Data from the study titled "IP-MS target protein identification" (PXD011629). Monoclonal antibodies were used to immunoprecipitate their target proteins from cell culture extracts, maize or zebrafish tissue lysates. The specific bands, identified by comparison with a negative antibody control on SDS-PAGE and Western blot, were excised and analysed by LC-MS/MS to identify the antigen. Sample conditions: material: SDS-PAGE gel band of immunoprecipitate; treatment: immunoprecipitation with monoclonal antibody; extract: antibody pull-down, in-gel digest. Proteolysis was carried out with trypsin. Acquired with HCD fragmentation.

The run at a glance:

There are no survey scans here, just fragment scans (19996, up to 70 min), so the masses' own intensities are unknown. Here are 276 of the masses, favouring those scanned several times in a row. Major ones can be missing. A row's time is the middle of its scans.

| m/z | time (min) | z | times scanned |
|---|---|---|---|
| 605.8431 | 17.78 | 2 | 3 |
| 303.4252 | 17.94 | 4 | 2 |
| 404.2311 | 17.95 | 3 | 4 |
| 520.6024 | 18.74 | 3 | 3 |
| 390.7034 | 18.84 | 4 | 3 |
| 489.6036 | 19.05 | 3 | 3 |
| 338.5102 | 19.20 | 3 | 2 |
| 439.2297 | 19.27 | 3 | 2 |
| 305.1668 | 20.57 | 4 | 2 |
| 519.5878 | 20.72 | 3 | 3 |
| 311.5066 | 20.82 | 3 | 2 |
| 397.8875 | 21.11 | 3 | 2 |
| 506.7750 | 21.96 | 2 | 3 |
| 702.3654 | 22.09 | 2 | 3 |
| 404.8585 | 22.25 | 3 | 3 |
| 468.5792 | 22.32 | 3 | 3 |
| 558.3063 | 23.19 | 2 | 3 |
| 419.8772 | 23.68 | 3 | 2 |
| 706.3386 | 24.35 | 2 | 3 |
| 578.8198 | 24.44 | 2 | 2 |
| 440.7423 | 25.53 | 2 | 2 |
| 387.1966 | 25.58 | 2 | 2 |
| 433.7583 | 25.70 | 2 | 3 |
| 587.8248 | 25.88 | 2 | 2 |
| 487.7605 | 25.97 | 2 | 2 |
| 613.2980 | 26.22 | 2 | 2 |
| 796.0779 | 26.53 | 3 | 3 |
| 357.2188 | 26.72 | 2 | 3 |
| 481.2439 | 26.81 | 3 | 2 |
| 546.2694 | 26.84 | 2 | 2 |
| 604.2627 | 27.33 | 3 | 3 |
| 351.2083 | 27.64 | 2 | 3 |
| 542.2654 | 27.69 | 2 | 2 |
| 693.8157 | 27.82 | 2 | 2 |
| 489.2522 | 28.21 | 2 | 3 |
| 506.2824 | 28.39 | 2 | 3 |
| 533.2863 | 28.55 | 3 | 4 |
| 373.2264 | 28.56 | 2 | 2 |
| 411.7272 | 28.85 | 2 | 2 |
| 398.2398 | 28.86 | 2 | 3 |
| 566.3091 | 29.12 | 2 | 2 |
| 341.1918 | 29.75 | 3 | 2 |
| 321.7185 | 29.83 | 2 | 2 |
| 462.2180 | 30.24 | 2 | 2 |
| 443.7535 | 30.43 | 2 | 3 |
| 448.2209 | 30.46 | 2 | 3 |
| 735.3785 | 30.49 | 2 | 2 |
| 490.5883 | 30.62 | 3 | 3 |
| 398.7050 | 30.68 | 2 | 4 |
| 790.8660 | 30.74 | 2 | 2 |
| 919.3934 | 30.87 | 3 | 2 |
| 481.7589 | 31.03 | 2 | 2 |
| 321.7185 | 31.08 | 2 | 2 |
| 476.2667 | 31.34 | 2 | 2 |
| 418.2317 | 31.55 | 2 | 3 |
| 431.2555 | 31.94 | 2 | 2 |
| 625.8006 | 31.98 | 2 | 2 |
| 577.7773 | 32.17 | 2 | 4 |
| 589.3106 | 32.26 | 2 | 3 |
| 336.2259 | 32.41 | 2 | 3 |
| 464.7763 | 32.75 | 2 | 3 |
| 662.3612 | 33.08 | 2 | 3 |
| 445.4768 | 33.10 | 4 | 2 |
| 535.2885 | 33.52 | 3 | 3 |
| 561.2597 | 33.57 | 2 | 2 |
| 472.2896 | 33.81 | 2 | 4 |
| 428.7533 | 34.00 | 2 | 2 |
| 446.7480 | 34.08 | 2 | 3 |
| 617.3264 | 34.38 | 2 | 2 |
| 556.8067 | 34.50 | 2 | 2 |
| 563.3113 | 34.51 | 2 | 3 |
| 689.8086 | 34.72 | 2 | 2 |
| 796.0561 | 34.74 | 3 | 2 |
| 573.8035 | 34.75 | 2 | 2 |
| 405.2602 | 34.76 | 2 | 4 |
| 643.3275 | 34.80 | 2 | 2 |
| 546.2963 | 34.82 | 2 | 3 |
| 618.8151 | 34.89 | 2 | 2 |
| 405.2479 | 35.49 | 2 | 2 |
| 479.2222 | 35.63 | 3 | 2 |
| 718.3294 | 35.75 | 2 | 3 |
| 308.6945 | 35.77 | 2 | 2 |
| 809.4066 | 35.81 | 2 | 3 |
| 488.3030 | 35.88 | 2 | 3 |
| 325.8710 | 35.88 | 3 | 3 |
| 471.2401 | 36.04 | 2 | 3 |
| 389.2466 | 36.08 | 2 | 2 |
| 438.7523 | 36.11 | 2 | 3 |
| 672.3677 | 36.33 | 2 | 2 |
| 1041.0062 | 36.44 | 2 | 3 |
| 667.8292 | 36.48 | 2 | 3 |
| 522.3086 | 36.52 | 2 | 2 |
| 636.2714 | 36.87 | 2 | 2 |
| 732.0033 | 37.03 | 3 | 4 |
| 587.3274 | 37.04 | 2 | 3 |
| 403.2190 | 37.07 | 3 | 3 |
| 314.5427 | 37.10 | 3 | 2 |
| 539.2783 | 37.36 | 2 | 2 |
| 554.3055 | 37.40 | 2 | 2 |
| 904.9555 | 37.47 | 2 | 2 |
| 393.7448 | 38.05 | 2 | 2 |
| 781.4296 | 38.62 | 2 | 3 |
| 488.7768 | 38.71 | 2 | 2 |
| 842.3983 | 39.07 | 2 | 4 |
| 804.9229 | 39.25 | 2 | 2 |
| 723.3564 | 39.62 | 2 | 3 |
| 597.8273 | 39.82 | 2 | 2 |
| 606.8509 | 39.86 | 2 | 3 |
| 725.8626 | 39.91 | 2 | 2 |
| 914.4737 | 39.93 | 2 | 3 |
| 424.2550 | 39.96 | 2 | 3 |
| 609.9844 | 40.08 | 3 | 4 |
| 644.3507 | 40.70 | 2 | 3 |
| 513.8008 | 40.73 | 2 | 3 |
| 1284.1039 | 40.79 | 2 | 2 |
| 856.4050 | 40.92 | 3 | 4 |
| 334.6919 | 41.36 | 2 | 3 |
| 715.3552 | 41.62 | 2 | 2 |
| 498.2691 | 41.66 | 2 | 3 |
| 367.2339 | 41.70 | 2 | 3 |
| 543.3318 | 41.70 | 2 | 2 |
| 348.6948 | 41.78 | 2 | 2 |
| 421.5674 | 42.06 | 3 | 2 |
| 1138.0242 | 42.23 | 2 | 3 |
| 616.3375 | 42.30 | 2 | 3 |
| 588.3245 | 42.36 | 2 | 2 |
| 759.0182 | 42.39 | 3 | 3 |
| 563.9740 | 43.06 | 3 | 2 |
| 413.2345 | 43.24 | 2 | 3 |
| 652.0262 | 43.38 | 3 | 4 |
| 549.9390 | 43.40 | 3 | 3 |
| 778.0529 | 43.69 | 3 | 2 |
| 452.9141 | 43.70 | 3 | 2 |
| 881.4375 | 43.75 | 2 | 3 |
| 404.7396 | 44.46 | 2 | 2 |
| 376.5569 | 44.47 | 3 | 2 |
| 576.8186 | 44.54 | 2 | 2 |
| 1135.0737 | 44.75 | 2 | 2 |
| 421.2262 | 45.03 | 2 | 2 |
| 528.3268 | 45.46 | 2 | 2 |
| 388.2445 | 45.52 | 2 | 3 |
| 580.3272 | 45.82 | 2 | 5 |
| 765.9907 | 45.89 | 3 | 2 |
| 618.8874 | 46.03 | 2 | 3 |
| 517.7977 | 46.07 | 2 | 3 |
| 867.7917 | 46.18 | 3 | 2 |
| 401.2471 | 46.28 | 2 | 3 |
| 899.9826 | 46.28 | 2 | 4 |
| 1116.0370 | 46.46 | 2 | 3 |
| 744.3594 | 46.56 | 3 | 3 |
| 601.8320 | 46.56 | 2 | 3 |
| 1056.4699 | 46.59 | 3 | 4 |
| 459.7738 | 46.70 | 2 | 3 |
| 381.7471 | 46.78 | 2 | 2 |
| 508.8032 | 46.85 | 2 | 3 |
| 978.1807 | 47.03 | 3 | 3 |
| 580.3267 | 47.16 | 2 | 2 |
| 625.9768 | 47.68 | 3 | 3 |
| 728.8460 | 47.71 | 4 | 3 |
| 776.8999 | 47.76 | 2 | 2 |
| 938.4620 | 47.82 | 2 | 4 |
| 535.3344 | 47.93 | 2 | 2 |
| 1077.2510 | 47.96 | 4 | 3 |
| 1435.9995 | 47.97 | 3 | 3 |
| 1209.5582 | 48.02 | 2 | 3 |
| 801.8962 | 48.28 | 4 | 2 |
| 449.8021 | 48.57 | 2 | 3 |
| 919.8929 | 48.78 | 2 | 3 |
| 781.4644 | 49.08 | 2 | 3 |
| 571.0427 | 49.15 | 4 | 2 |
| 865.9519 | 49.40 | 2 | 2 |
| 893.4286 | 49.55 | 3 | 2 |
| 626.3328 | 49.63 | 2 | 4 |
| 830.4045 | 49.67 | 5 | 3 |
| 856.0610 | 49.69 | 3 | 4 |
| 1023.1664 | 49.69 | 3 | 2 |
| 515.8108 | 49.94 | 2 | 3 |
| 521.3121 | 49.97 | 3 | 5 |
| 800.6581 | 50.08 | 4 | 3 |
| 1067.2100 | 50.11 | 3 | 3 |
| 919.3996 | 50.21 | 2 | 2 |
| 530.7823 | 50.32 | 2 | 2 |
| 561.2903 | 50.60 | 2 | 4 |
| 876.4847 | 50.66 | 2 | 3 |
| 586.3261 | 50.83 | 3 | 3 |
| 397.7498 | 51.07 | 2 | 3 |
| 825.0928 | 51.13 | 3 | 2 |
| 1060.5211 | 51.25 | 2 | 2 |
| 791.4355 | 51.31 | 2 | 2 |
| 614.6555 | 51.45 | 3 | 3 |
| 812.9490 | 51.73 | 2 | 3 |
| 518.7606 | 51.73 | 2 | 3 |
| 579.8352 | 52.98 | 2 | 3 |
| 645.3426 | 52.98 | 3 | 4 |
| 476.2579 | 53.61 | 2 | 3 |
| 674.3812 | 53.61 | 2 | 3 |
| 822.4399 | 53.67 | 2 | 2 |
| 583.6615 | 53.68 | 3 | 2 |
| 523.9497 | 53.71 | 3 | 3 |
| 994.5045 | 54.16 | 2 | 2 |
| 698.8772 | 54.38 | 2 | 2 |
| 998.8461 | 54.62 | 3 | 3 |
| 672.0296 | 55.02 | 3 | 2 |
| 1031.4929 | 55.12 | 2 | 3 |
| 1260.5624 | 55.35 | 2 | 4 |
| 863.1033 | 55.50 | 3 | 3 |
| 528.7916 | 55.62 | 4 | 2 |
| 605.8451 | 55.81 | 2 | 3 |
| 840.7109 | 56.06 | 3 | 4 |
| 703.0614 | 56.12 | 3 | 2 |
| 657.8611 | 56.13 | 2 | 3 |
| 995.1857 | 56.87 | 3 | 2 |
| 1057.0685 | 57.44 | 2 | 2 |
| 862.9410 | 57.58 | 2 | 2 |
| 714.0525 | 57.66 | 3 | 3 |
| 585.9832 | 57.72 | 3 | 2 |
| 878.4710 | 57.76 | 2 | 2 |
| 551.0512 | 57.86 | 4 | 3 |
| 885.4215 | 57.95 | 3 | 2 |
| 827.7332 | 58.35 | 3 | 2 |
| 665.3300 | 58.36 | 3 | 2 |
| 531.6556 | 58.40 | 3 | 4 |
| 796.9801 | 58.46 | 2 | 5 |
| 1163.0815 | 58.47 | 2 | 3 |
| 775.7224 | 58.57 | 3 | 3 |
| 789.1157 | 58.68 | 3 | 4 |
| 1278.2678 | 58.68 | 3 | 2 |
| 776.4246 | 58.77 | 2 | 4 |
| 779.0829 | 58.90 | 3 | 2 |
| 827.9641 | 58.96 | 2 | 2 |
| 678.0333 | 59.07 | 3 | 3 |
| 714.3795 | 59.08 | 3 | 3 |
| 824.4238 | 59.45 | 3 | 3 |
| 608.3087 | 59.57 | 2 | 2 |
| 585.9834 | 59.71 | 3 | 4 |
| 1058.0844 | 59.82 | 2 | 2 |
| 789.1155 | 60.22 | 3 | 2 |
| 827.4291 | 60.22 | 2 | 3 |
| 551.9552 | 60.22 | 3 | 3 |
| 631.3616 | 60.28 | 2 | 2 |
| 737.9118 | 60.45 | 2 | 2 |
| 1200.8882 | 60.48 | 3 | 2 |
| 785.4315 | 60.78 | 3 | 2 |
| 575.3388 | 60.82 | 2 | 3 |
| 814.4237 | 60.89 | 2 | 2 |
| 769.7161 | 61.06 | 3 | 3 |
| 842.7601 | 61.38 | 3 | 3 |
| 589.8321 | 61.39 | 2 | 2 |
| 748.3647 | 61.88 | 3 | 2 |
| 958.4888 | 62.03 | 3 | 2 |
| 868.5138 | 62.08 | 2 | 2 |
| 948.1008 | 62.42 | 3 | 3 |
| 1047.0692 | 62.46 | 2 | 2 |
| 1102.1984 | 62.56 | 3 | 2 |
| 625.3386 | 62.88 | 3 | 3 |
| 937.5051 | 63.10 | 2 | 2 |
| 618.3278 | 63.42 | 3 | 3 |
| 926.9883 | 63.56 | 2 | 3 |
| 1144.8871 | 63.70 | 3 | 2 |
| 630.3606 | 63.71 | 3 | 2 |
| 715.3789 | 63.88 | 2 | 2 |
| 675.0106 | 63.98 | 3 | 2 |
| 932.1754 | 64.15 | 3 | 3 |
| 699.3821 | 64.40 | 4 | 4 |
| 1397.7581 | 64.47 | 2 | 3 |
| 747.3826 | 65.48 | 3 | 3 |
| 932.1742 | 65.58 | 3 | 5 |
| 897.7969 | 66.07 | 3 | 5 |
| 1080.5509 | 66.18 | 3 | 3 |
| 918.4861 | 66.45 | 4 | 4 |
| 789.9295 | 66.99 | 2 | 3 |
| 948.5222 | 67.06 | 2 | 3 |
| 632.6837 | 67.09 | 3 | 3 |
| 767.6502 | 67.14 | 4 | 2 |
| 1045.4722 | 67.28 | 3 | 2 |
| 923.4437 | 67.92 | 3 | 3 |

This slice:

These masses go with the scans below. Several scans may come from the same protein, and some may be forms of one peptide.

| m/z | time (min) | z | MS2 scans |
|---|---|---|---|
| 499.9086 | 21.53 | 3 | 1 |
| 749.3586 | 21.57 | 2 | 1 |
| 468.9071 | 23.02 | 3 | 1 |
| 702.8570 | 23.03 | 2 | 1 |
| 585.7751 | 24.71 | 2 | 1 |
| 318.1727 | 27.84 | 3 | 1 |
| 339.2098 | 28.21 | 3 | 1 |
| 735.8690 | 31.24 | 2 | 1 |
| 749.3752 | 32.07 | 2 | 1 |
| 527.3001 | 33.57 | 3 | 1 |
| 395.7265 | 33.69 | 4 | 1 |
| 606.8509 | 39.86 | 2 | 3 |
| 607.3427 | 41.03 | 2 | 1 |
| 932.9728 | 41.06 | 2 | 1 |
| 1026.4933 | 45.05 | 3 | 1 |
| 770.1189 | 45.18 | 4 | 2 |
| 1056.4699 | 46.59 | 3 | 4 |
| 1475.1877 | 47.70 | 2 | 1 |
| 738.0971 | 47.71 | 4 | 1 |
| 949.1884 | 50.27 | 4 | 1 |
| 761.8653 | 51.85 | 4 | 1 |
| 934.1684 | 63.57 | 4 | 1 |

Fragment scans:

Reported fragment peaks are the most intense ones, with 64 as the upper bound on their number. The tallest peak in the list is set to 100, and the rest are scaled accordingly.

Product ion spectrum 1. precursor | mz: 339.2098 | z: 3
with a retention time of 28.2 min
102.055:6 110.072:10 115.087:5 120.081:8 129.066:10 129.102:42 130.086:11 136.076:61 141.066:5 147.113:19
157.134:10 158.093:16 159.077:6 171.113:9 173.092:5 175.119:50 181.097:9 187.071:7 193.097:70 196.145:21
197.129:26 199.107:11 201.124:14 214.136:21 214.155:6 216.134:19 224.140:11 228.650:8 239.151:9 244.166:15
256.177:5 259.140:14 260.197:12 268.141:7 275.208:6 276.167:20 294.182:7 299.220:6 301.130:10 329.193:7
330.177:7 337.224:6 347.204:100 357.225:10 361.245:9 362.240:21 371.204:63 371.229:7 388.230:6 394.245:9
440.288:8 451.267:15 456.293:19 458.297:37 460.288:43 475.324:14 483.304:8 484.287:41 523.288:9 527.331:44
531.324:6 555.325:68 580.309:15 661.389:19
Proposed peptide: QIIGEISKK - probable, 90%
Assigned peaks: 102.055 = immonium E | 129.102 = y1-18 | 130.086 = y1-17 | 147.113 = y1 | 214.155 = a2 | 224.140 = b2-18 | 275.208 = y2 | 337.224 = b3-18 | 362.240 = y3 | 394.245 = b4-18 | 458.297 = y4-17 | 475.324 = y4 | 523.288 = b5-18 | 661.389 = y6
Looks chimeric with: VRDIAIATR (3+, m/z 338.87): 175.119 = y1 | 256.177 = b2 | 276.167 = y2 | 347.204 = y3 | 371.204 = b3 | 460.288 = y4 | 484.287 = b4 | 531.324 = y5 | 555.325 = b5

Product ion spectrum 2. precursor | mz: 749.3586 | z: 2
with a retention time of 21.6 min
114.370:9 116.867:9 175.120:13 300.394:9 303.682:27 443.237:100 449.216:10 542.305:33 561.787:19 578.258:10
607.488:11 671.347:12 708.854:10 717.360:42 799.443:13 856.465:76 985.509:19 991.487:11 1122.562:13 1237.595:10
Proposed peptide: M[Oxidation]LDHEGKEVPGNR - confident, 99%
Assigned peaks: 175.120 = y1 | 443.237 = y4 | 449.216 = b4-64 | 542.305 = y5 | 561.787 = y10^2 | 578.258 = b5-64 | 671.347 = y6 | 717.360 = precursor-64^2 | 799.443 = y7 | 856.465 = y8 | 985.509 = y9 | 991.487 = b9-64 | 1122.562 = y10 | 1237.595 = y11

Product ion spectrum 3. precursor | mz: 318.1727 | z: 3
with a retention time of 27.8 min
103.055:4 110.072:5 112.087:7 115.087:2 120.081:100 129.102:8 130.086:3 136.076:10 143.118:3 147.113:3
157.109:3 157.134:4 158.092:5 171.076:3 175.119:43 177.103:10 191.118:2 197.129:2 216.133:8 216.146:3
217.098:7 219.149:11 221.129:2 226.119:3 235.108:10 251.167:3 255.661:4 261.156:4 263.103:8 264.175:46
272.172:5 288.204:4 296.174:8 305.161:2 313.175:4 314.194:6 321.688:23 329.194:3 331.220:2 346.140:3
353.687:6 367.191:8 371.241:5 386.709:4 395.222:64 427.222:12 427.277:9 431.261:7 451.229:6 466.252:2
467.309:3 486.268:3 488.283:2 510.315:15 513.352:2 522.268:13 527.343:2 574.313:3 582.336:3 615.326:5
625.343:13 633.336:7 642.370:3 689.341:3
Proposed peptide: VFDM[Oxidation]IRR - likely, 80%; or VFDM[Oxidation]LRR - unlikely, 20%
Leucine and isoleucine cannot be told apart here.
Assigned peaks (first sequence): 112.087 = immonium R-17 | 120.081 = immonium F | 157.109 = y1-18 | 158.092 = y1-17 | 175.119 = y1 | 219.149 = a2 | 264.175 = y4-64^2 | 296.174 = y4^2 | 314.194 = y2-17 | 321.688 = y5-64^2 | 331.220 = y2 | 353.687 = y5^2 | 395.222 = y6-64^2 | 427.222 = y6^2 | 427.277 = y3-17 | 527.343 = y4-64 | 574.313 = y4-17 | 642.370 = y5-64 | 689.341 = y5-17

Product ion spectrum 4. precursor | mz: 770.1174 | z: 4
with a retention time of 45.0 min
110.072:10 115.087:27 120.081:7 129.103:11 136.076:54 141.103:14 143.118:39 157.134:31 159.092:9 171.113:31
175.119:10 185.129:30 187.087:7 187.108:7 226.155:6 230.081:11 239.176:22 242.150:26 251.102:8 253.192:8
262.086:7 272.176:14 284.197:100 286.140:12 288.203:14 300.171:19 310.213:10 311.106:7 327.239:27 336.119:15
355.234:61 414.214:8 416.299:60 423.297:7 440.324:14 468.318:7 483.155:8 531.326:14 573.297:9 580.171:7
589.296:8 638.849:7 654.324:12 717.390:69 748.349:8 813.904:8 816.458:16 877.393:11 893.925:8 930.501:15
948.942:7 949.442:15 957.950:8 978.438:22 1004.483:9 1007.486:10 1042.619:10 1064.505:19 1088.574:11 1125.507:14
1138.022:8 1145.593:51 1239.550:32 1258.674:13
Proposed peptide: GLLALGDYM[Oxidation]NVQC[Carbamidomethyl]HAC[Carbamidomethyl]IGGTNVGEDIRK - confident, 99%
Assigned peaks: 110.072 = immonium H | 129.103 = y1-18 | 136.076 = immonium Y | 143.118 = a2 | 157.134 = internal LA-28 | 171.113 = b2 | 185.129 = internal LA | 242.150 = internal ALG | 262.086 = internal M[Oxidation]N | 284.197 = b3 | 286.140 = internal LGD | 311.106 = internal YM[Oxidation] | 327.239 = a4 | 336.119 = internal GDY | 355.234 = b4 | 416.299 = y3 | 440.324 = a5 | 468.318 = b5 | 483.155 = internal GDYM[Oxidation] | 531.326 = y4 | 573.297 = y11^2 | 717.390 = y6 | 813.904 = y15^2 | 816.458 = y7 | 893.925 = y16^2 | 930.501 = y8 | 948.942 = y17-18^2 | 949.442 = y17-17^2 | 957.950 = y17^2 | 1007.486 = y18^2 | 1064.505 = b10 | 1088.574 = y10 | 1138.022 = y20^2 | 1145.593 = y11 | 1258.674 = y12

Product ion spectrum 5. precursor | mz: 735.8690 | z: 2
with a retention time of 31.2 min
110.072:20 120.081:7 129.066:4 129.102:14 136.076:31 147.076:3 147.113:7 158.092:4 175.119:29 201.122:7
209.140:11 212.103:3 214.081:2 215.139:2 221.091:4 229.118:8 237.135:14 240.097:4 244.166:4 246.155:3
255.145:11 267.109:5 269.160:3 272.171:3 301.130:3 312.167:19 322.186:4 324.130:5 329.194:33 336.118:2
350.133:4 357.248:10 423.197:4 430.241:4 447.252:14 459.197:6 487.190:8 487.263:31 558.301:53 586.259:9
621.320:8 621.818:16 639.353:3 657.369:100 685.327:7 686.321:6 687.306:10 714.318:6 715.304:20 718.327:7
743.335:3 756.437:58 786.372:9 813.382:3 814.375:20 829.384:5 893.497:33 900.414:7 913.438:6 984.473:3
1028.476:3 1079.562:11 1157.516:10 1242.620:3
Proposed peptide: LDYGQ[Deamidated]HVVAGTPGR - confident, 98%
Assigned peaks: 110.072 = immonium H | 129.066 = internal AG | 136.076 = immonium Y | 158.092 = y1-17 | 175.119 = y1 | 201.122 = a2 | 209.140 = internal HV-28 | 221.091 = internal YG | 229.118 = b2 | 237.135 = internal HV | 267.109 = internal Q[Deamidated]H | 312.167 = y3-17 | 324.130 = internal GQ[Deamidated]H | 329.194 = y3 | 336.118 = internal DYG | 350.133 = internal YGQ[Deamidated] | 423.197 = internal GQ[Deamidated]HV | 430.241 = y4 | 447.252 = y9^2 | 487.190 = internal YGQ[Deamidated]H | 487.263 = y5 | 558.301 = y6 | 621.818 = y12^2 | 639.353 = y7-18 | 657.369 = y7 | 687.306 = a6 | 715.304 = b6 | 756.437 = y8 | 814.375 = b7 | 893.497 = y9 | 913.438 = b8 | 984.473 = b9 | 1079.562 = y11 | 1242.620 = y12

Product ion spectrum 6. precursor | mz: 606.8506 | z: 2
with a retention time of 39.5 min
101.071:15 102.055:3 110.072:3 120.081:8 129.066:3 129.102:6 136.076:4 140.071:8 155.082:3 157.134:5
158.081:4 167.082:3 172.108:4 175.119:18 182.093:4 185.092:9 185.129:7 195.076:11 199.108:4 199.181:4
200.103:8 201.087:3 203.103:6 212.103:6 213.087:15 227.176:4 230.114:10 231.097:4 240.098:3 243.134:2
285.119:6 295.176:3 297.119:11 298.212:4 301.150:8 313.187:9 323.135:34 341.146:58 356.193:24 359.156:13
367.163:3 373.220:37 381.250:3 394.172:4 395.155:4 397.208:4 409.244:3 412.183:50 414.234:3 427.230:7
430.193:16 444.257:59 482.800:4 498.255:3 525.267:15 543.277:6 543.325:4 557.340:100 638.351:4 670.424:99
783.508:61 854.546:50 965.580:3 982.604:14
Proposed peptide: ETQALILAPTR - confident, 99%
Assigned peaks: 101.071 = immonium Q | 102.055 = a1 | 157.134 = internal AL-28 | 172.108 = internal QA-28 | 175.119 = y1 | 185.129 = internal AL | 199.108 = internal PT | 199.181 = internal LI-28 | 200.103 = internal QA | 203.103 = a2 | 212.103 = internal TQ-18 | 213.087 = b2-18 | 227.176 = internal LI | 230.114 = internal TQ | 231.097 = b2 | 298.212 = internal ALI | 301.150 = internal TQA | 313.187 = internal QAL | 341.146 = b3-18 | 356.193 = y3-17 | 359.156 = b3 | 373.220 = y3 | 412.183 = b4-18 | 414.234 = internal TQAL | 427.230 = y4-17 | 430.193 = b4 | 444.257 = y4 | 482.800 = y9-18^2 | 525.267 = b5-18 | 543.277 = b5 | 557.340 = y5 | 638.351 = b6-18 | 670.424 = y6 | 783.508 = y7 | 854.546 = y8 | 965.580 = y9-17 | 982.604 = y9

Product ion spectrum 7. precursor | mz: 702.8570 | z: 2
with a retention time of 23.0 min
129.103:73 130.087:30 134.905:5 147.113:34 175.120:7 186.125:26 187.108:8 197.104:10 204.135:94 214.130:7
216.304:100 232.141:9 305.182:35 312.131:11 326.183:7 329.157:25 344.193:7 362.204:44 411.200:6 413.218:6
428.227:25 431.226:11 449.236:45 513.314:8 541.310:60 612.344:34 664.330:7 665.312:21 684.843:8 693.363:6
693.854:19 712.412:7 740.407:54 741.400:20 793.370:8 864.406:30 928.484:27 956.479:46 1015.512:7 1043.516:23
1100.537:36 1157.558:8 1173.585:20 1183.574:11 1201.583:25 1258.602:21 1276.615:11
Proposed peptide: GRDVIAQSQ[Deamidated]SGTGK - probable, 90%; or GRDVIAQ[Deamidated]SQSGTGK - unlikely, 5%
The fragments leave the site open.
Assigned peaks (first sequence): 129.103 = y1-18 | 130.087 = y1-17 | 147.113 = y1 | 186.125 = y2-18 | 187.108 = y2-17 | 197.104 = b2-17 | 204.135 = y2 | 214.130 = b2 | 305.182 = y3 | 312.131 = b3-17 | 329.157 = b3 | 344.193 = y4-18 | 362.204 = y4 | 411.200 = b4-17 | 428.227 = b4 | 431.226 = y5-18 | 449.236 = y5 | 513.314 = a5 | 541.310 = b5 | 612.344 = b6 | 665.312 = y7 | 693.854 = precursor-18^2 | 712.412 = a7 | 740.407 = b7 | 793.370 = y8 | 864.406 = y9 | 928.484 = a9 | 956.479 = b9 | 1015.512 = a10 | 1043.516 = b10 | 1100.537 = b11 | 1173.585 = y12-18 | 1183.574 = b12-18 | 1201.583 = b12 | 1258.602 = b13

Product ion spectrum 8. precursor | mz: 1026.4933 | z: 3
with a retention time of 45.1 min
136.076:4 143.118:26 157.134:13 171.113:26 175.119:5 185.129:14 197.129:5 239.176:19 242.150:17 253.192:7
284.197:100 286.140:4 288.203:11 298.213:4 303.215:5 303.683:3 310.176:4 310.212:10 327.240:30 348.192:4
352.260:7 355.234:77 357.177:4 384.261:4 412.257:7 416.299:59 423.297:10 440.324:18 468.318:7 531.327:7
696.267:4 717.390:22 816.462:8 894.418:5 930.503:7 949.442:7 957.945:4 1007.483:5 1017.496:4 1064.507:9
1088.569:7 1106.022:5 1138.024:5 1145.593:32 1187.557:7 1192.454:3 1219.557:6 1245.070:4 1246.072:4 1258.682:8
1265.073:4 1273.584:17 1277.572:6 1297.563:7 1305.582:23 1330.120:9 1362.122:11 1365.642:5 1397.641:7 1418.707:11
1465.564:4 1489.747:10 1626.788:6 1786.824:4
Same neutral mass as scan 4, in a different charge state and at about the same time. Recurring here: scan 4's y7, y8, y10, y11, y12, y17^2, y18^2 and y20^2.
Proposed peptide: GLLALGDYM[Oxidation]NVQC[Carbamidomethyl]HAC[Carbamidomethyl]IGGTNVGEDIRK - confident, 99%
Assigned peaks: 136.076 = immonium Y | 143.118 = a2 | 157.134 = internal LA-28 | 171.113 = b2 | 185.129 = internal LA | 242.150 = internal ALG | 284.197 = b3 | 286.140 = internal LGD | 298.213 = internal LLA | 303.215 = y2 | 327.240 = a4 | 355.234 = b4 | 357.177 = internal ALGD | 416.299 = y3 | 440.324 = a5 | 468.318 = b5 | 531.327 = y4 | 717.390 = y6 | 816.462 = y7 | 930.503 = y8 | 949.442 = y17-17^2 | 957.945 = y17^2 | 1007.483 = y18^2 | 1064.507 = b10 | 1088.569 = y10 | 1106.022 = y20-64^2 | 1138.024 = y20^2 | 1145.593 = y11 | 1187.557 = y21-64^2 | 1219.557 = y21^2 | 1258.682 = y12 | 1265.073 = b24-18^2 | 1273.584 = y23-64^2 | 1305.582 = y23^2 | 1330.120 = y24-64^2 | 1362.122 = y24^2 | 1365.642 = y25-64^2 | 1397.641 = y25^2 | 1418.707 = y13 | 1489.747 = y14 | 1786.824 = y16

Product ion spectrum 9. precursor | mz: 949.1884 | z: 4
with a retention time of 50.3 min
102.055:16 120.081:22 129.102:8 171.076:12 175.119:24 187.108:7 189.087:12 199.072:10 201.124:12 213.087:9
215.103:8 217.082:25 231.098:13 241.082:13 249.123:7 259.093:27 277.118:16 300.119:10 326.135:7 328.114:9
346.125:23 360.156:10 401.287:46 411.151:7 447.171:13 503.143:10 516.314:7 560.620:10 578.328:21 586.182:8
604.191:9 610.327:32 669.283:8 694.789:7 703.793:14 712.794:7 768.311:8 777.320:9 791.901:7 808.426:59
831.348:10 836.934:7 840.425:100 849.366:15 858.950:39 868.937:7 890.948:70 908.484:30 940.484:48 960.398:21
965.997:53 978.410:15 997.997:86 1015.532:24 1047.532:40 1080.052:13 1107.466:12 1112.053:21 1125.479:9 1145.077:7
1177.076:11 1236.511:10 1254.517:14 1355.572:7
Proposed peptide: EEDM[Oxidation]TKVEFETSEEVDVTPTFDTM[Oxidation]GLREDLLR - confident, 99%
Assigned peaks: 102.055 = a1 | 120.081 = immonium F | 171.076 = internal TS-18 | 175.119 = y1 | 187.108 = internal VD-28 | 189.087 = internal TS | 199.072 = internal SE-18 | 201.124 = internal VT | 215.103 = internal VD | 217.082 = internal SE | 231.098 = a2 | 241.082 = b2-18 | 249.123 = internal TF | 259.093 = b2 | 277.118 = internal EF | 346.125 = a3 | 401.287 = y3 | 447.171 = internal ETSE | 503.143 = b4-18 | 516.314 = y4 | 560.620 = y14^3 | 578.328 = y10-64^2 | 604.191 = b5-18 | 610.327 = y10^2 | 669.283 = b11-18^2 | 712.794 = b12-18^2 | 777.320 = b13-18^2 | 791.901 = y13^2 | 808.426 = y14-64^2 | 840.425 = y14^2 | 849.366 = b7 | 858.950 = y15-64^2 | 890.948 = y15^2 | 908.484 = y16-64^2 | 940.484 = y16^2 | 960.398 = b8-18 | 965.997 = y17-64^2 | 978.410 = b8 | 997.997 = y17^2 | 1015.532 = y18-64^2 | 1047.532 = y18^2 | 1080.052 = y19-64^2 | 1107.466 = b9-18 | 1112.053 = y19^2 | 1125.479 = b9 | 1236.511 = b10-18 | 1254.517 = b10 | 1355.572 = b11

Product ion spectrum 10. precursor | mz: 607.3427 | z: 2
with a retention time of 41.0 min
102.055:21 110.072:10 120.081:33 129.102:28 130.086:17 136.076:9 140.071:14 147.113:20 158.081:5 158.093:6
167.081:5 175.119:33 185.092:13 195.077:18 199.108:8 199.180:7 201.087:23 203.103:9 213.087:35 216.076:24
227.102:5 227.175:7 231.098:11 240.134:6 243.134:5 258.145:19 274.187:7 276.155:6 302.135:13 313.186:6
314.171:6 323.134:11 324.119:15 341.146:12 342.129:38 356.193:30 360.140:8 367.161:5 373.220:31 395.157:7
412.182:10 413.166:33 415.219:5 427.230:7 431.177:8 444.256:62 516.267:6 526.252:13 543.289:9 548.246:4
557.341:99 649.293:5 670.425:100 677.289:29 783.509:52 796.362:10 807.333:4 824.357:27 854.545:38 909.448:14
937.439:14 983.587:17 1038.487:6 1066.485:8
Compared with scan 6, the neutral mass is about 0.98 Da heavier. The peaks in common include that scan's b2, y1, y3, y4, y5, y6, y7 and y8. Shifted by that mass: that scan's b3 to 360.140, b4 to 431.177, y9 to 983.587.
Proposed peptide: ETQ[Deamidated]ALILAPTR - confident, 99%
Assigned peaks: 102.055 = a1 | 158.093 = y1-17 | 175.119 = y1 | 199.108 = internal PT | 199.180 = internal LI-28 | 201.087 = internal Q[Deamidated]A | 203.103 = a2 | 213.087 = b2-18 | 227.175 = internal LI | 231.098 = b2 | 302.135 = internal TQ[Deamidated]A | 314.171 = internal Q[Deamidated]AL | 342.129 = b3-18 | 356.193 = y3-17 | 360.140 = b3 | 373.220 = y3 | 413.166 = b4-18 | 415.219 = internal TQ[Deamidated]AL | 427.230 = y4-17 | 431.177 = b4 | 444.256 = y4 | 526.252 = b5-18 | 557.341 = y5 | 670.425 = y6 | 783.509 = y7 | 854.545 = y8 | 983.587 = y9

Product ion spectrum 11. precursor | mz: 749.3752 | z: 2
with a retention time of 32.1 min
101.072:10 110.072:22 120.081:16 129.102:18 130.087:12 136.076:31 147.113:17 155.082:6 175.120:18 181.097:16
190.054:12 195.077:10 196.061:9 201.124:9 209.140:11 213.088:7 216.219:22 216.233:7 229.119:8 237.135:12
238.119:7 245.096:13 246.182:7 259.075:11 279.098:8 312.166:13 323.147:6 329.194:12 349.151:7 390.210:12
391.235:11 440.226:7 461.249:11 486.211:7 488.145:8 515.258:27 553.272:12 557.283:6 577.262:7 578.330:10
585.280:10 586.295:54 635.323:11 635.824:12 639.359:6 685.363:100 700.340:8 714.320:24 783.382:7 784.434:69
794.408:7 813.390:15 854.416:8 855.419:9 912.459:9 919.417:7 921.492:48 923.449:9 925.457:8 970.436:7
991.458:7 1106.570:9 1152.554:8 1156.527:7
Compared with scan 5, the neutral mass is about 27.01 Da heavier. The peaks in common include that scan's b2, y1 and y3. Moved by the same mass, divided by the ion's charge: that scan's y11 to 1106.570, y12^2 to 635.323.
Proposed peptide: LDYGQHVVAGT[Formyl]PGR - probable, 90%
Assigned peaks: 101.072 = immonium Q | 110.072 = immonium H | 136.076 = immonium Y | 155.082 = internal PG | 175.120 = y1 | 201.124 = a2 | 209.140 = internal HV-28 | 229.119 = b2 | 237.135 = internal HV | 279.098 = internal DY | 312.166 = y3-17 | 323.147 = internal GQH | 329.194 = y3 | 349.151 = internal YGQ | 440.226 = y4-18 | 461.249 = y9^2 | 486.211 = internal YGQH | 515.258 = y5 | 577.262 = b5 | 585.280 = b11^2 | 586.295 = y6 | 635.323 = y12^2 | 635.824 = y12^2 13C | 685.363 = y7 | 714.320 = b6 | 784.434 = y8 | 813.390 = b7 | 912.459 = b8 | 921.492 = y9 | 1106.570 = y11

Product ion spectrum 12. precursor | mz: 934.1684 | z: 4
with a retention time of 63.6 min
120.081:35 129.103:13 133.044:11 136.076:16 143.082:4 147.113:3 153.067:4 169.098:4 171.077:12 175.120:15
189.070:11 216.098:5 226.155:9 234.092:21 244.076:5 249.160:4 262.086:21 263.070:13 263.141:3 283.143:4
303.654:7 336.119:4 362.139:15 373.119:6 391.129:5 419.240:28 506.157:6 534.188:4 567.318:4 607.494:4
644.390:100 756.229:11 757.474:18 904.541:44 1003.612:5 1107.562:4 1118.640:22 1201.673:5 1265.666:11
Proposed peptide: C[Carbamidomethyl]TEDM[Oxidation]TEDELREFFSQYGDVM[Oxidation]DVFIPKPFR - probable, 90%
Assigned peaks: 120.081 = immonium F | 133.044 = a1 | 136.076 = immonium Y | 175.120 = y1 | 216.098 = internal SQ | 226.155 = internal PK | 234.092 = a2 | 244.076 = b2-18 | 262.086 = b2 | 263.070 = internal DM[Oxidation] | 336.119 = internal YGD | 362.139 = internal DVM[Oxidation] | 373.119 = b3-18 | 391.129 = b3 | 419.240 = y3 | 506.157 = b4 | 644.390 = y5 | 757.474 = y6 | 904.541 = y7 | 1003.612 = y8 | 1118.640 = y9 | 1201.673 = y10-64 | 1265.666 = y10

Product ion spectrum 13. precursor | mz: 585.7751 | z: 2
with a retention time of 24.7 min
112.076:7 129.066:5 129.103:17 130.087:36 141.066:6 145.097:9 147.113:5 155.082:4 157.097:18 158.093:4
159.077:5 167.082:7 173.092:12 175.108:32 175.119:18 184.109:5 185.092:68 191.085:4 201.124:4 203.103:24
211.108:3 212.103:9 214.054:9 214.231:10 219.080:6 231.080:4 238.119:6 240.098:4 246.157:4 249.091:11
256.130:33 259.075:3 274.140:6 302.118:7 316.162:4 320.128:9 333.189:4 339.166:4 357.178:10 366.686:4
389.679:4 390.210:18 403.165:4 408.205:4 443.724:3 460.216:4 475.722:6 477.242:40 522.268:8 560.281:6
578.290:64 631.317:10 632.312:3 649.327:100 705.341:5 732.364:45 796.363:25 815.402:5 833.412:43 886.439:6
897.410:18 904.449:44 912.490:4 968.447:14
Proposed peptide: TTATM[Oxidation]ATSGSAR - confident, 99%
Assigned peaks: 141.066 = internal SA-18 | 145.097 = internal TA-28 | 155.082 = internal TA-18 | 158.093 = y1-17 | 159.077 = internal SA | 173.092 = internal TA | 175.108 = a2 | 175.119 = y1 | 185.092 = b2-18 | 191.085 = internal M[Oxidation]A-28 | 203.103 = b2 | 219.080 = internal M[Oxidation]A | 231.080 = internal TM[Oxidation]-18 | 246.157 = y2 | 249.091 = internal TM[Oxidation] | 256.130 = b3-18 | 274.140 = b3 | 302.118 = internal ATM[Oxidation]-18 | 316.162 = y3-17 | 320.128 = internal ATM[Oxidation] | 333.189 = y3 | 357.178 = b4-18 | 389.679 = y8-18^2 | 390.210 = y4 | 460.216 = y5-17 | 475.722 = y10-18^2 | 477.242 = y5 | 560.281 = y6-18 | 578.290 = y6 | 631.317 = y7-18 | 649.327 = y7 | 732.364 = y8-64 | 796.363 = y8 | 833.412 = y9-64 | 897.410 = y9 | 904.449 = y10-64 | 968.447 = y10

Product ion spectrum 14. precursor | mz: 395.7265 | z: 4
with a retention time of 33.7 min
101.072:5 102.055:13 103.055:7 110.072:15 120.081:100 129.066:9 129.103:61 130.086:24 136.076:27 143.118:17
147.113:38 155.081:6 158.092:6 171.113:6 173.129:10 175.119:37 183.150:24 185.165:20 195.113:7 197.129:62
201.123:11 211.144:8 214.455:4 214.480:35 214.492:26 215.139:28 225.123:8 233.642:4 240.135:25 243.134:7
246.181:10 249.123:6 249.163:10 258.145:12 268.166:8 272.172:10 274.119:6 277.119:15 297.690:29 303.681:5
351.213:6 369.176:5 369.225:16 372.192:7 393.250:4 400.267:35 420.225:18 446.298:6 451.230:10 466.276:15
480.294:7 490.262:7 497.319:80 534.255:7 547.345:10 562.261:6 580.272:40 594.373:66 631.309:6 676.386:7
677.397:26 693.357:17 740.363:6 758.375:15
Proposed peptide: ELFEKEPLPPPRK - probable, 90%
Assigned peaks: 102.055 = a1 | 120.081 = immonium F | 129.103 = y1-18 | 130.086 = y1-17 | 147.113 = y1 | 215.139 = a2 | 225.123 = b2-18 | 243.134 = b2 | 249.163 = y4^2 | 297.690 = y5^2 | 351.213 = internal PPR | 372.192 = b3-18 | 400.267 = y3 | 480.294 = y4-17 | 497.319 = y4 | 534.255 = internal FEKE | 594.373 = y5 | 758.375 = b6-18

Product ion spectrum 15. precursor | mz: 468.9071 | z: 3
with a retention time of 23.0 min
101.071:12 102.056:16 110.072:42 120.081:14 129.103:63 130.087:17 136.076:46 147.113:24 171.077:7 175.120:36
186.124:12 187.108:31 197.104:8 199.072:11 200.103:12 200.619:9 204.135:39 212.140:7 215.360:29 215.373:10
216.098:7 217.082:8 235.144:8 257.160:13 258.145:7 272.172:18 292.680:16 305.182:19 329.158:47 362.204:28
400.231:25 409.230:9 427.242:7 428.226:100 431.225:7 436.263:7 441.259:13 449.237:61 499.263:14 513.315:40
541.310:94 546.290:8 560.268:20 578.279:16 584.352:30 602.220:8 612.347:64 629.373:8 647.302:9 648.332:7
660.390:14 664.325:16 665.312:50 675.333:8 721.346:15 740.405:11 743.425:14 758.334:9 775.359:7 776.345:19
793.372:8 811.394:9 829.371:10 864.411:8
The same neutral mass as scan 7, at another charge and at about the same time. The peaks in common include that scan's y1, y2, y3, y4, y5, y7, y8 and y9.
Proposed peptide: GRDVIAQSQ[Deamidated]SGTGK - confident, 99%
Assigned peaks: 101.071 = immonium Q | 129.103 = y1-18 | 130.087 = y1-17 | 147.113 = y1 | 186.124 = y2-18 | 187.108 = y2-17 | 197.104 = b2-17 | 199.072 = internal SQ[Deamidated]-18 | 200.103 = internal AQ | 204.135 = y2 | 216.098 = internal QS | 217.082 = internal SQ[Deamidated] | 305.182 = y3 | 329.158 = b3 | 362.204 = y4 | 400.231 = a4 | 428.226 = b4 | 431.225 = y5-18 | 449.237 = y5 | 513.315 = a5 | 541.310 = b5 | 560.268 = y6-18 | 578.279 = y6 | 584.352 = a6 | 612.347 = b6 | 647.302 = y7-18 | 665.312 = y7 | 740.405 = b7 | 775.359 = y8-18 | 776.345 = y8-17 | 793.372 = y8 | 864.411 = y9

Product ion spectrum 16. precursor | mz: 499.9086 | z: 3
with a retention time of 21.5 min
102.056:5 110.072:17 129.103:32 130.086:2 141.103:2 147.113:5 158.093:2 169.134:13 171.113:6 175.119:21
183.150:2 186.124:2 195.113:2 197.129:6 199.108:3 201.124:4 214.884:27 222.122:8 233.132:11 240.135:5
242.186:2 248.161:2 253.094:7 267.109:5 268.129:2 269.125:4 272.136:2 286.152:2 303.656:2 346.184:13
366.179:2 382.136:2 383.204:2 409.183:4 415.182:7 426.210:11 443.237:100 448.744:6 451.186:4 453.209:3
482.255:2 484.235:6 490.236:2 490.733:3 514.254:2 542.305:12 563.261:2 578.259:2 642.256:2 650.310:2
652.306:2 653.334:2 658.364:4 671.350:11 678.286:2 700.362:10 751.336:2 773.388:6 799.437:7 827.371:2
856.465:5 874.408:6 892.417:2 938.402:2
Same neutral mass as scan 2, at another charge and at about the same time. Recurring here: that scan's y1, y4, y5, y6, y7 and y8.
Proposed peptide: M[Oxidation]LDHEGKEVPGNR - confident, 99%
Assigned peaks: 102.056 = immonium E | 110.072 = immonium H | 158.093 = y1-17 | 175.119 = y1 | 186.124 = internal GK | 197.129 = b2-64 | 222.122 = y4^2 | 233.132 = a2 | 253.094 = internal DH | 267.109 = internal HE | 269.125 = internal PGN | 272.136 = y2-17 | 346.184 = y3 | 366.179 = internal LDH | 382.136 = internal DHE | 426.210 = y4-17 | 443.237 = y4 | 542.305 = y5 | 578.259 = b5-64 | 642.256 = b5 | 653.334 = y6-18 | 671.350 = y6 | 799.437 = y7 | 827.371 = b7 | 856.465 = y8 | 892.417 = b8-64 | 938.402 = b8-18

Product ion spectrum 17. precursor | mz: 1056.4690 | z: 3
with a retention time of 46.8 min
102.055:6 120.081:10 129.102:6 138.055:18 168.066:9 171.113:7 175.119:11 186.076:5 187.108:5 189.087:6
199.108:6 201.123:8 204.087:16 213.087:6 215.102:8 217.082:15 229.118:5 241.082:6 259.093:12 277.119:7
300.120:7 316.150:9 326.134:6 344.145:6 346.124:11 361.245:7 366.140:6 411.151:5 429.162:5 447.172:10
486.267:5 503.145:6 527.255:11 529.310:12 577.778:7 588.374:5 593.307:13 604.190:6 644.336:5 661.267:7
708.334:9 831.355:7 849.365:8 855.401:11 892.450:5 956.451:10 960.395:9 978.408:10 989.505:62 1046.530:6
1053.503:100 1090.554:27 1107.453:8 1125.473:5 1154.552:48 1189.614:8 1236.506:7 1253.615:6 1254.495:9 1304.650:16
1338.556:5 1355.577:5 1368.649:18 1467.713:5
Compared with scan 9, the neutral mass is about 626.34 Da lighter. Shared peaks include that scan's b2, b7, b8, b9, b11 and y1. Shifted by that mass, divided by the ion's charge: that scan's y14^2 to 527.255 (y9^2 here), y15^2 to 577.778 (y10^2 here).
Proposed peptide: EEDM[Oxidation]TKVEFETSEEVDVTPTFDTM[Oxidation]GLR - confident, 99%
Assigned peaks: 102.055 = a1 | 120.081 = immonium F | 171.113 = internal GL | 175.119 = y1 | 187.108 = internal VD-28 | 189.087 = internal TS | 199.108 = internal TP | 201.123 = internal VT | 215.102 = internal VD | 217.082 = internal SE | 229.118 = internal VE | 241.082 = b2-18 | 259.093 = b2 | 277.119 = internal EF | 316.150 = internal DVT | 326.134 = internal EVD-18 | 344.145 = internal EVD | 346.124 = a3 | 447.172 = internal ETSE | 503.145 = b4-18 | 527.255 = y9^2 | 529.310 = y5-64 | 577.778 = y10^2 | 593.307 = y5 | 604.190 = b5-18 | 644.336 = y6-64 | 708.334 = y6 | 831.355 = b7-18 | 849.365 = b7 | 855.401 = y7 | 892.450 = y8-64 | 956.451 = y8 | 960.395 = b8-18 | 978.408 = b8 | 989.505 = y9-64 | 1053.503 = y9 | 1090.554 = y10-64 | 1125.473 = b9 | 1154.552 = y10 | 1189.614 = y11-64 | 1236.506 = b10-18 | 1253.615 = y11 | 1304.650 = y12-64 | 1355.577 = b11 | 1368.649 = y12 | 1467.713 = y13

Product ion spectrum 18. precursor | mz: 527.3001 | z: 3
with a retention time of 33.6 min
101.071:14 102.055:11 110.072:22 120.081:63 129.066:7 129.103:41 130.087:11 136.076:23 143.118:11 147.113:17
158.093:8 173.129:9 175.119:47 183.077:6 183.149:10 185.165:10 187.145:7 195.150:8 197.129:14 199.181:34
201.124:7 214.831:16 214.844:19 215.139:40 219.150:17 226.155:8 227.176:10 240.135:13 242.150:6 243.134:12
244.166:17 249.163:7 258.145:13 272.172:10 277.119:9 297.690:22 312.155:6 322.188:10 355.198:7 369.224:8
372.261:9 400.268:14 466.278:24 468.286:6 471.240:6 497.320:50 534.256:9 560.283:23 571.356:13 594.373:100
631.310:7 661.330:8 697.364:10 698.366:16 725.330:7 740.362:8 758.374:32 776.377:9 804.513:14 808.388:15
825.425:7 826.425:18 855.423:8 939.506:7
The same neutral mass as scan 14, in a different charge state and at about the same time. Recurring here: that scan's b2, y1, y3, y4, y4^2, y5 and y5^2.
Proposed peptide: ELFEKEPLPPPRK - confident, 99%
Assigned peaks: 102.055 = a1 | 120.081 = immonium F | 129.103 = y1-18 | 130.087 = y1-17 | 147.113 = y1 | 215.139 = a2 | 243.134 = b2 | 249.163 = y4^2 | 297.690 = y5^2 | 355.198 = internal KEP | 400.268 = y3 | 468.286 = internal KEPL | 497.320 = y4 | 534.256 = internal FEKE | 594.373 = y5 | 758.374 = b6-18 | 776.377 = b6 | 804.513 = y7 | 855.423 = b7-18

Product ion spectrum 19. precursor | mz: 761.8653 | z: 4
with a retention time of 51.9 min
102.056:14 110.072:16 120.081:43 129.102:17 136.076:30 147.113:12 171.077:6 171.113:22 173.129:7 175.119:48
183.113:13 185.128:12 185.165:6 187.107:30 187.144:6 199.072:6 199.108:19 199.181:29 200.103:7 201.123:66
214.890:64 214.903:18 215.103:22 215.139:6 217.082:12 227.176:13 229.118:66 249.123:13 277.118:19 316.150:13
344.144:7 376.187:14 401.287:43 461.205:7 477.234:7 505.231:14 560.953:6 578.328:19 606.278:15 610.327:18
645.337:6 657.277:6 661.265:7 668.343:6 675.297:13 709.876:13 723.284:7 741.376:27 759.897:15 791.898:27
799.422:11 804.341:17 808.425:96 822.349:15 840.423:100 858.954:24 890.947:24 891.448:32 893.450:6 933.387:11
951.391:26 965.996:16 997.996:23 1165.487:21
Relative to scan 9, the neutral mass is about 749.29 Da lighter. Recurring here: scan 9's y1, y3, y10^2, y13^2, y14^2, y15^2 and y17^2. Shifted by that mass: that scan's b8 to 229.118 (b2 here), b9 to 376.187 (b3 here), b10 to 505.231 (b4 here), b11 to 606.278 (b5 here).
Proposed peptide: VEFETSEEVDVTPTFDTM[Oxidation]GLREDLLR - confident, 99%
Assigned peaks: 102.056 = immonium E | 120.081 = immonium F | 171.113 = internal GL | 175.119 = y1 | 187.107 = internal VD-28 | 199.072 = internal SE-18 | 199.108 = internal TP | 199.181 = internal LL-28 | 201.123 = a2 | 215.103 = internal VD | 217.082 = internal SE | 227.176 = internal LL | 229.118 = b2 | 249.123 = internal TF | 277.118 = internal EF | 316.150 = internal DVT | 344.144 = internal EVD | 376.187 = b3 | 401.287 = y3 | 461.205 = internal PTFD | 477.234 = a4 | 505.231 = b4 | 578.328 = y10-64^2 | 606.278 = b5 | 610.327 = y10^2 | 675.297 = b6-18 | 741.376 = y12^2 | 759.897 = y13-64^2 | 791.898 = y13^2 | 804.341 = b7-18 | 808.425 = y14-64^2 | 822.349 = b7 | 840.423 = y14^2 | 858.954 = y15-64^2 | 890.947 = y15^2 | 891.448 = y15^2 13C | 933.387 = b8-18 | 951.391 = b8 | 965.996 = y17-64^2 | 997.996 = y17^2 | 1165.487 = b10

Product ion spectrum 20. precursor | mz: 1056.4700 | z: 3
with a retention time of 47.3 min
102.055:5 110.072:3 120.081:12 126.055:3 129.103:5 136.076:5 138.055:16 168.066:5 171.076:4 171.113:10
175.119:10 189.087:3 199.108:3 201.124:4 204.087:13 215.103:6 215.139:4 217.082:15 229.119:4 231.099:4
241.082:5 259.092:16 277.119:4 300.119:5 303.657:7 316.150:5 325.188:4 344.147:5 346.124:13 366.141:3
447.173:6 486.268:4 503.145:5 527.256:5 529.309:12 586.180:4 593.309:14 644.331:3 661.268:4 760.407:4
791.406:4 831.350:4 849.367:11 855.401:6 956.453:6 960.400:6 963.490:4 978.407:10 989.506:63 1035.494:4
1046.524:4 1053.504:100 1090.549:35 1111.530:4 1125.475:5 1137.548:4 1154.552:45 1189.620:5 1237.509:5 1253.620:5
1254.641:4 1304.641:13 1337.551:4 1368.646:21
Same precursor as scan 17. Recurring here: that scan's y5, y7, y8, y9, y9^2, y10, y11 and y12.
Proposed peptide: EEDM[Oxidation]TKVEFETSEEVDVTPTFDTM[Oxidation]GLR - probable, 90%
Assigned peaks: 102.055 = a1 | 120.081 = immonium F | 171.076 = internal TS-18 | 171.113 = internal GL | 175.119 = y1 | 189.087 = internal TS | 199.108 = internal TP | 201.124 = internal VT | 215.103 = internal VD | 217.082 = internal SE | 229.119 = internal VE | 231.099 = a2 | 241.082 = b2-18 | 259.092 = b2 | 277.119 = internal EF | 316.150 = internal DVT | 344.147 = internal EVD | 346.124 = a3 | 447.173 = internal ETSE | 503.145 = b4-18 | 527.256 = y9^2 | 529.309 = y5-64 | 593.309 = y5 | 791.406 = y7-64 | 831.350 = b7-18 | 849.367 = b7 | 855.401 = y7 | 956.453 = y8 | 960.400 = b8-18 | 978.407 = b8 | 989.506 = y9-64 | 1035.494 = y9-18 | 1053.504 = y9 | 1090.549 = y10-64 | 1125.475 = b9 | 1154.552 = y10 | 1189.620 = y11-64 | 1253.620 = y11 | 1304.641 = y12-64 | 1337.551 = b11-18 | 1368.646 = y12

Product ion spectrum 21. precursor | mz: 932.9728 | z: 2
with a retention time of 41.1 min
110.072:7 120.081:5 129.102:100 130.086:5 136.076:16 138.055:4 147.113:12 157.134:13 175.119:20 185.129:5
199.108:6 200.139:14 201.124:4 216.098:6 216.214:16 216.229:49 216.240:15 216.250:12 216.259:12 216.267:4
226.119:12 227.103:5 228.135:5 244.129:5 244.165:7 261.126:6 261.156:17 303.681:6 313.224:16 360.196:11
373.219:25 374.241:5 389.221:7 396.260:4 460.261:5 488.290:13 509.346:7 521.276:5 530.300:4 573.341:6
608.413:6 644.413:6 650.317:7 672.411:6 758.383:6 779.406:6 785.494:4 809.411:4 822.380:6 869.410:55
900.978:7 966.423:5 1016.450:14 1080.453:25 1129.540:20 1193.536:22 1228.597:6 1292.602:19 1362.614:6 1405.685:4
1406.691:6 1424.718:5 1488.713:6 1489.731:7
Proposed peptide: AIKM[Oxidation]LVLDEADEM[Oxidation]LNK - confident, 99%
Assigned peaks: 129.102 = y1-18 | 130.086 = y1-17 | 147.113 = y1 | 157.134 = a2 | 185.129 = b2 | 244.129 = y2-17 | 261.156 = y2 | 313.224 = b3 | 360.196 = internal M[Oxidation]LV | 374.241 = y3 | 389.221 = internal IKM[Oxidation] | 396.260 = b4-64 | 460.261 = b4 | 488.290 = internal KM[Oxidation]LV | 509.346 = b5-64 | 521.276 = y4 | 573.341 = b5 | 608.413 = b6-64 | 644.413 = a6 | 650.317 = y5 | 672.411 = b6 | 785.494 = b7 | 900.978 = precursor-64^2 | 1016.450 = y9-64 | 1080.453 = y9 | 1129.540 = y10-64 | 1193.536 = y10 | 1292.602 = y11 | 1405.685 = y12 | 1406.691 = y12 13C

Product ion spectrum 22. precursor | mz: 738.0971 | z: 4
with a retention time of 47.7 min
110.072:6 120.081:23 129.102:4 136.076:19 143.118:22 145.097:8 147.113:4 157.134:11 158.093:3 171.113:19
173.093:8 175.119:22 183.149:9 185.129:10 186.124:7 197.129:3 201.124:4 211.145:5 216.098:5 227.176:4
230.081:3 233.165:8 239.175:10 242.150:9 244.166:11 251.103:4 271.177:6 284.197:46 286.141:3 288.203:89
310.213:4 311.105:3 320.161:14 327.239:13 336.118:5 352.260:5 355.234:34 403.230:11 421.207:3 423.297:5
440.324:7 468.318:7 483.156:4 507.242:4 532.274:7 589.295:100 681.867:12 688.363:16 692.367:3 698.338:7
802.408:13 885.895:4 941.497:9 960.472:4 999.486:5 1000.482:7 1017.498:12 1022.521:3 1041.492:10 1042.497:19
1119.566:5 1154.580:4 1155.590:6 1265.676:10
Compared with scan 4, this peptide measures about 128.08 Da lighter. Recurring here: that scan's b2, b3, b4 and b5. Moved by the same mass: scan 4's y6 to 589.295 (y5 here), y7 to 688.363 (y6 here), y8 to 802.408 (y7 here), y10 to 960.472 (y9 here), y11 to 1017.498 (y10 here).
Proposed peptide: GLLALGDYM[Oxidation]NVQC[Carbamidomethyl]HAC[Carbamidomethyl]IGGTNVGEDIR - confident, 99%
Assigned peaks: 110.072 = immonium H | 136.076 = immonium Y | 143.118 = a2 | 157.134 = internal LA-28 | 158.093 = y1-17 | 171.113 = b2 | 175.119 = y1 | 185.129 = internal LA | 216.098 = internal TN | 227.176 = internal LL | 242.150 = internal ALG | 271.177 = y2-17 | 284.197 = b3 | 286.141 = internal LGD | 288.203 = y2 | 311.105 = internal YM[Oxidation] | 327.239 = a4 | 336.118 = internal GDY | 355.234 = b4 | 403.230 = y3 | 440.324 = a5 | 468.318 = b5 | 483.156 = internal GDYM[Oxidation] | 532.274 = y4 | 589.295 = y5 | 688.363 = y6 | 802.408 = y7 | 960.472 = y9 | 999.486 = y10-18 | 1017.498 = y10

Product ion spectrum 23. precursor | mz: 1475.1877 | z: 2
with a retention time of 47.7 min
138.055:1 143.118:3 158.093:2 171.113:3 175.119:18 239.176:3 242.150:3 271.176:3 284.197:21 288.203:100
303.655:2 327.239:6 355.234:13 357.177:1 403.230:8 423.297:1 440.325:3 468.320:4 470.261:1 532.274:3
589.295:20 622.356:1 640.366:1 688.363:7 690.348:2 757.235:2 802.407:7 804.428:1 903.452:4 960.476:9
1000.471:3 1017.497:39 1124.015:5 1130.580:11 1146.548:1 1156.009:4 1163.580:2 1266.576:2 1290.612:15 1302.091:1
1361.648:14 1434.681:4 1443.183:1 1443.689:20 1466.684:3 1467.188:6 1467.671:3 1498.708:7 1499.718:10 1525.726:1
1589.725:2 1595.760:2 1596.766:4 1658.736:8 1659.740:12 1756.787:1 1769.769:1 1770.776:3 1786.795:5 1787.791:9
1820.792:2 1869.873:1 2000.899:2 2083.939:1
Same neutral mass as scan 22, at another charge and at about the same time. Recurring here: that scan's y2, y3, y4, y5, y6, y7, y9 and y10.
Proposed peptide: GLLALGDYM[Oxidation]NVQC[Carbamidomethyl]HAC[Carbamidomethyl]IGGTNVGEDIR - confident, 99%
Assigned peaks: 143.118 = a2 | 158.093 = y1-17 | 171.113 = b2 | 175.119 = y1 | 242.150 = internal ALG | 271.176 = y2-17 | 284.197 = b3 | 288.203 = y2 | 327.239 = a4 | 355.234 = b4 | 357.177 = internal ALGD | 403.230 = y3 | 440.325 = a5 | 468.320 = b5 | 532.274 = y4 | 589.295 = y5 | 622.356 = b7-18 | 640.366 = b7 | 688.363 = y6 | 802.407 = y7 | 903.452 = y8 | 960.476 = y9 | 1017.497 = y10 | 1130.580 = y11 | 1146.548 = b11-17 | 1163.580 = b11 | 1290.612 = y12 | 1361.648 = y13 | 1443.183 = precursor-64^2 | 1466.684 = precursor-17^2 | 1467.188 = precursor-17^2 13C | 1498.708 = y14 | 1499.718 = y14 13C | 1595.760 = b15-64 | 1596.766 = b15-64 13C | 1658.736 = y15 | 1659.740 = y15 13C | 1769.769 = y16-17 | 1770.776 = y16-17 13C | 1786.795 = y16 | 1787.791 = y16 13C

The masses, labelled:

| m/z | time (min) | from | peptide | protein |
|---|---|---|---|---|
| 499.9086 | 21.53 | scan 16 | M[Oxidation]LDHEGKEVPGNR | ISY1 |
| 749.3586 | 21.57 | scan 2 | M[Oxidation]LDHEGKEVPGNR | ISY1 |
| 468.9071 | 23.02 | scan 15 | GRDVIAQSQ[Deamidated]SGTGK | EIF4A3 |
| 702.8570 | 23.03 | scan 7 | GRDVIAQSQ[Deamidated]SGTGK (site uncertain) | EIF4A3 |
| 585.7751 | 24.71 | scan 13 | TTATM[Oxidation]ATSGSAR | EIF4A3 |
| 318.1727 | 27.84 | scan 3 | VFDM[Oxidation]IRR (I or L uncertain) | EIF4A3 (or a close relative) |
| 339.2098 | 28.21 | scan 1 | QIIGEISKK | ISY1 |
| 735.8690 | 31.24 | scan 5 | LDYGQ[Deamidated]HVVAGTPGR | EIF4A3 |
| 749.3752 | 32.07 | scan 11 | LDYGQHVVAGT[Formyl]PGR | EIF4A3 |
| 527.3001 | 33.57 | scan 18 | ELFEKEPLPPPRK | ISY1 |
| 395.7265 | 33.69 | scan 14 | ELFEKEPLPPPRK | ISY1 |
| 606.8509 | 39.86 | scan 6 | ETQALILAPTR | EIF4A3 |
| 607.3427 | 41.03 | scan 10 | ETQ[Deamidated]ALILAPTR | EIF4A3 |
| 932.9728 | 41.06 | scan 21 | AIKM[Oxidation]LVLDEADEM[Oxidation]LNK | EIF4A3 |
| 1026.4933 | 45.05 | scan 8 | GLLALGDYM[Oxidation]NVQC[Carbamidomethyl]HAC[Carbamidomethyl]IGGTNVGEDIRK | EIF4A3 |
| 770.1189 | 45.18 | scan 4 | GLLALGDYM[Oxidation]NVQC[Carbamidomethyl]HAC[Carbamidomethyl]IGGTNVGEDIRK | EIF4A3 |
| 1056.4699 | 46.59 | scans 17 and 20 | EEDM[Oxidation]TKVEFETSEEVDVTPTFDTM[Oxidation]GLR | EIF4A3 |
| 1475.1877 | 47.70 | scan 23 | GLLALGDYM[Oxidation]NVQC[Carbamidomethyl]HAC[Carbamidomethyl]IGGTNVGEDIR | EIF4A3 |
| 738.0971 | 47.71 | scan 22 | GLLALGDYM[Oxidation]NVQC[Carbamidomethyl]HAC[Carbamidomethyl]IGGTNVGEDIR | EIF4A3 |
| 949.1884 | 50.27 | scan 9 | EEDM[Oxidation]TKVEFETSEEVDVTPTFDTM[Oxidation]GLREDLLR | EIF4A3 |
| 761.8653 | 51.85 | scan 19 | VEFETSEEVDVTPTFDTM[Oxidation]GLREDLLR | EIF4A3 |
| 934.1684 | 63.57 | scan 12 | C[Carbamidomethyl]TEDM[Oxidation]TEDELREFFSQYGDVM[Oxidation]DVFIPKPFR | TARDBP |

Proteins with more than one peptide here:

- Scans 1, 2, 14, 16 and 18: 3 peptides of Pre-mRNA-splicing factor ISY1 homolog (ISY1, Q9ULR0, Homo sapiens). These scans cover residues 48-56, 106-118 and 134-146 of its 285 residues.
- Scans 3, 4, 5, 6, 7, 8, 9, 10, 11, 13, 15, 17, 19, 20, 21, 22 and 23: 11 peptides of Eukaryotic initiation factor 4A-III (EIF4A3, P38919, Homo sapiens). These scans cover residues 3-14, 20-51, 75-88, 106-116, 125-173 and 180-195 of its 411 residues. 1 of the peptides could also come from a close relative.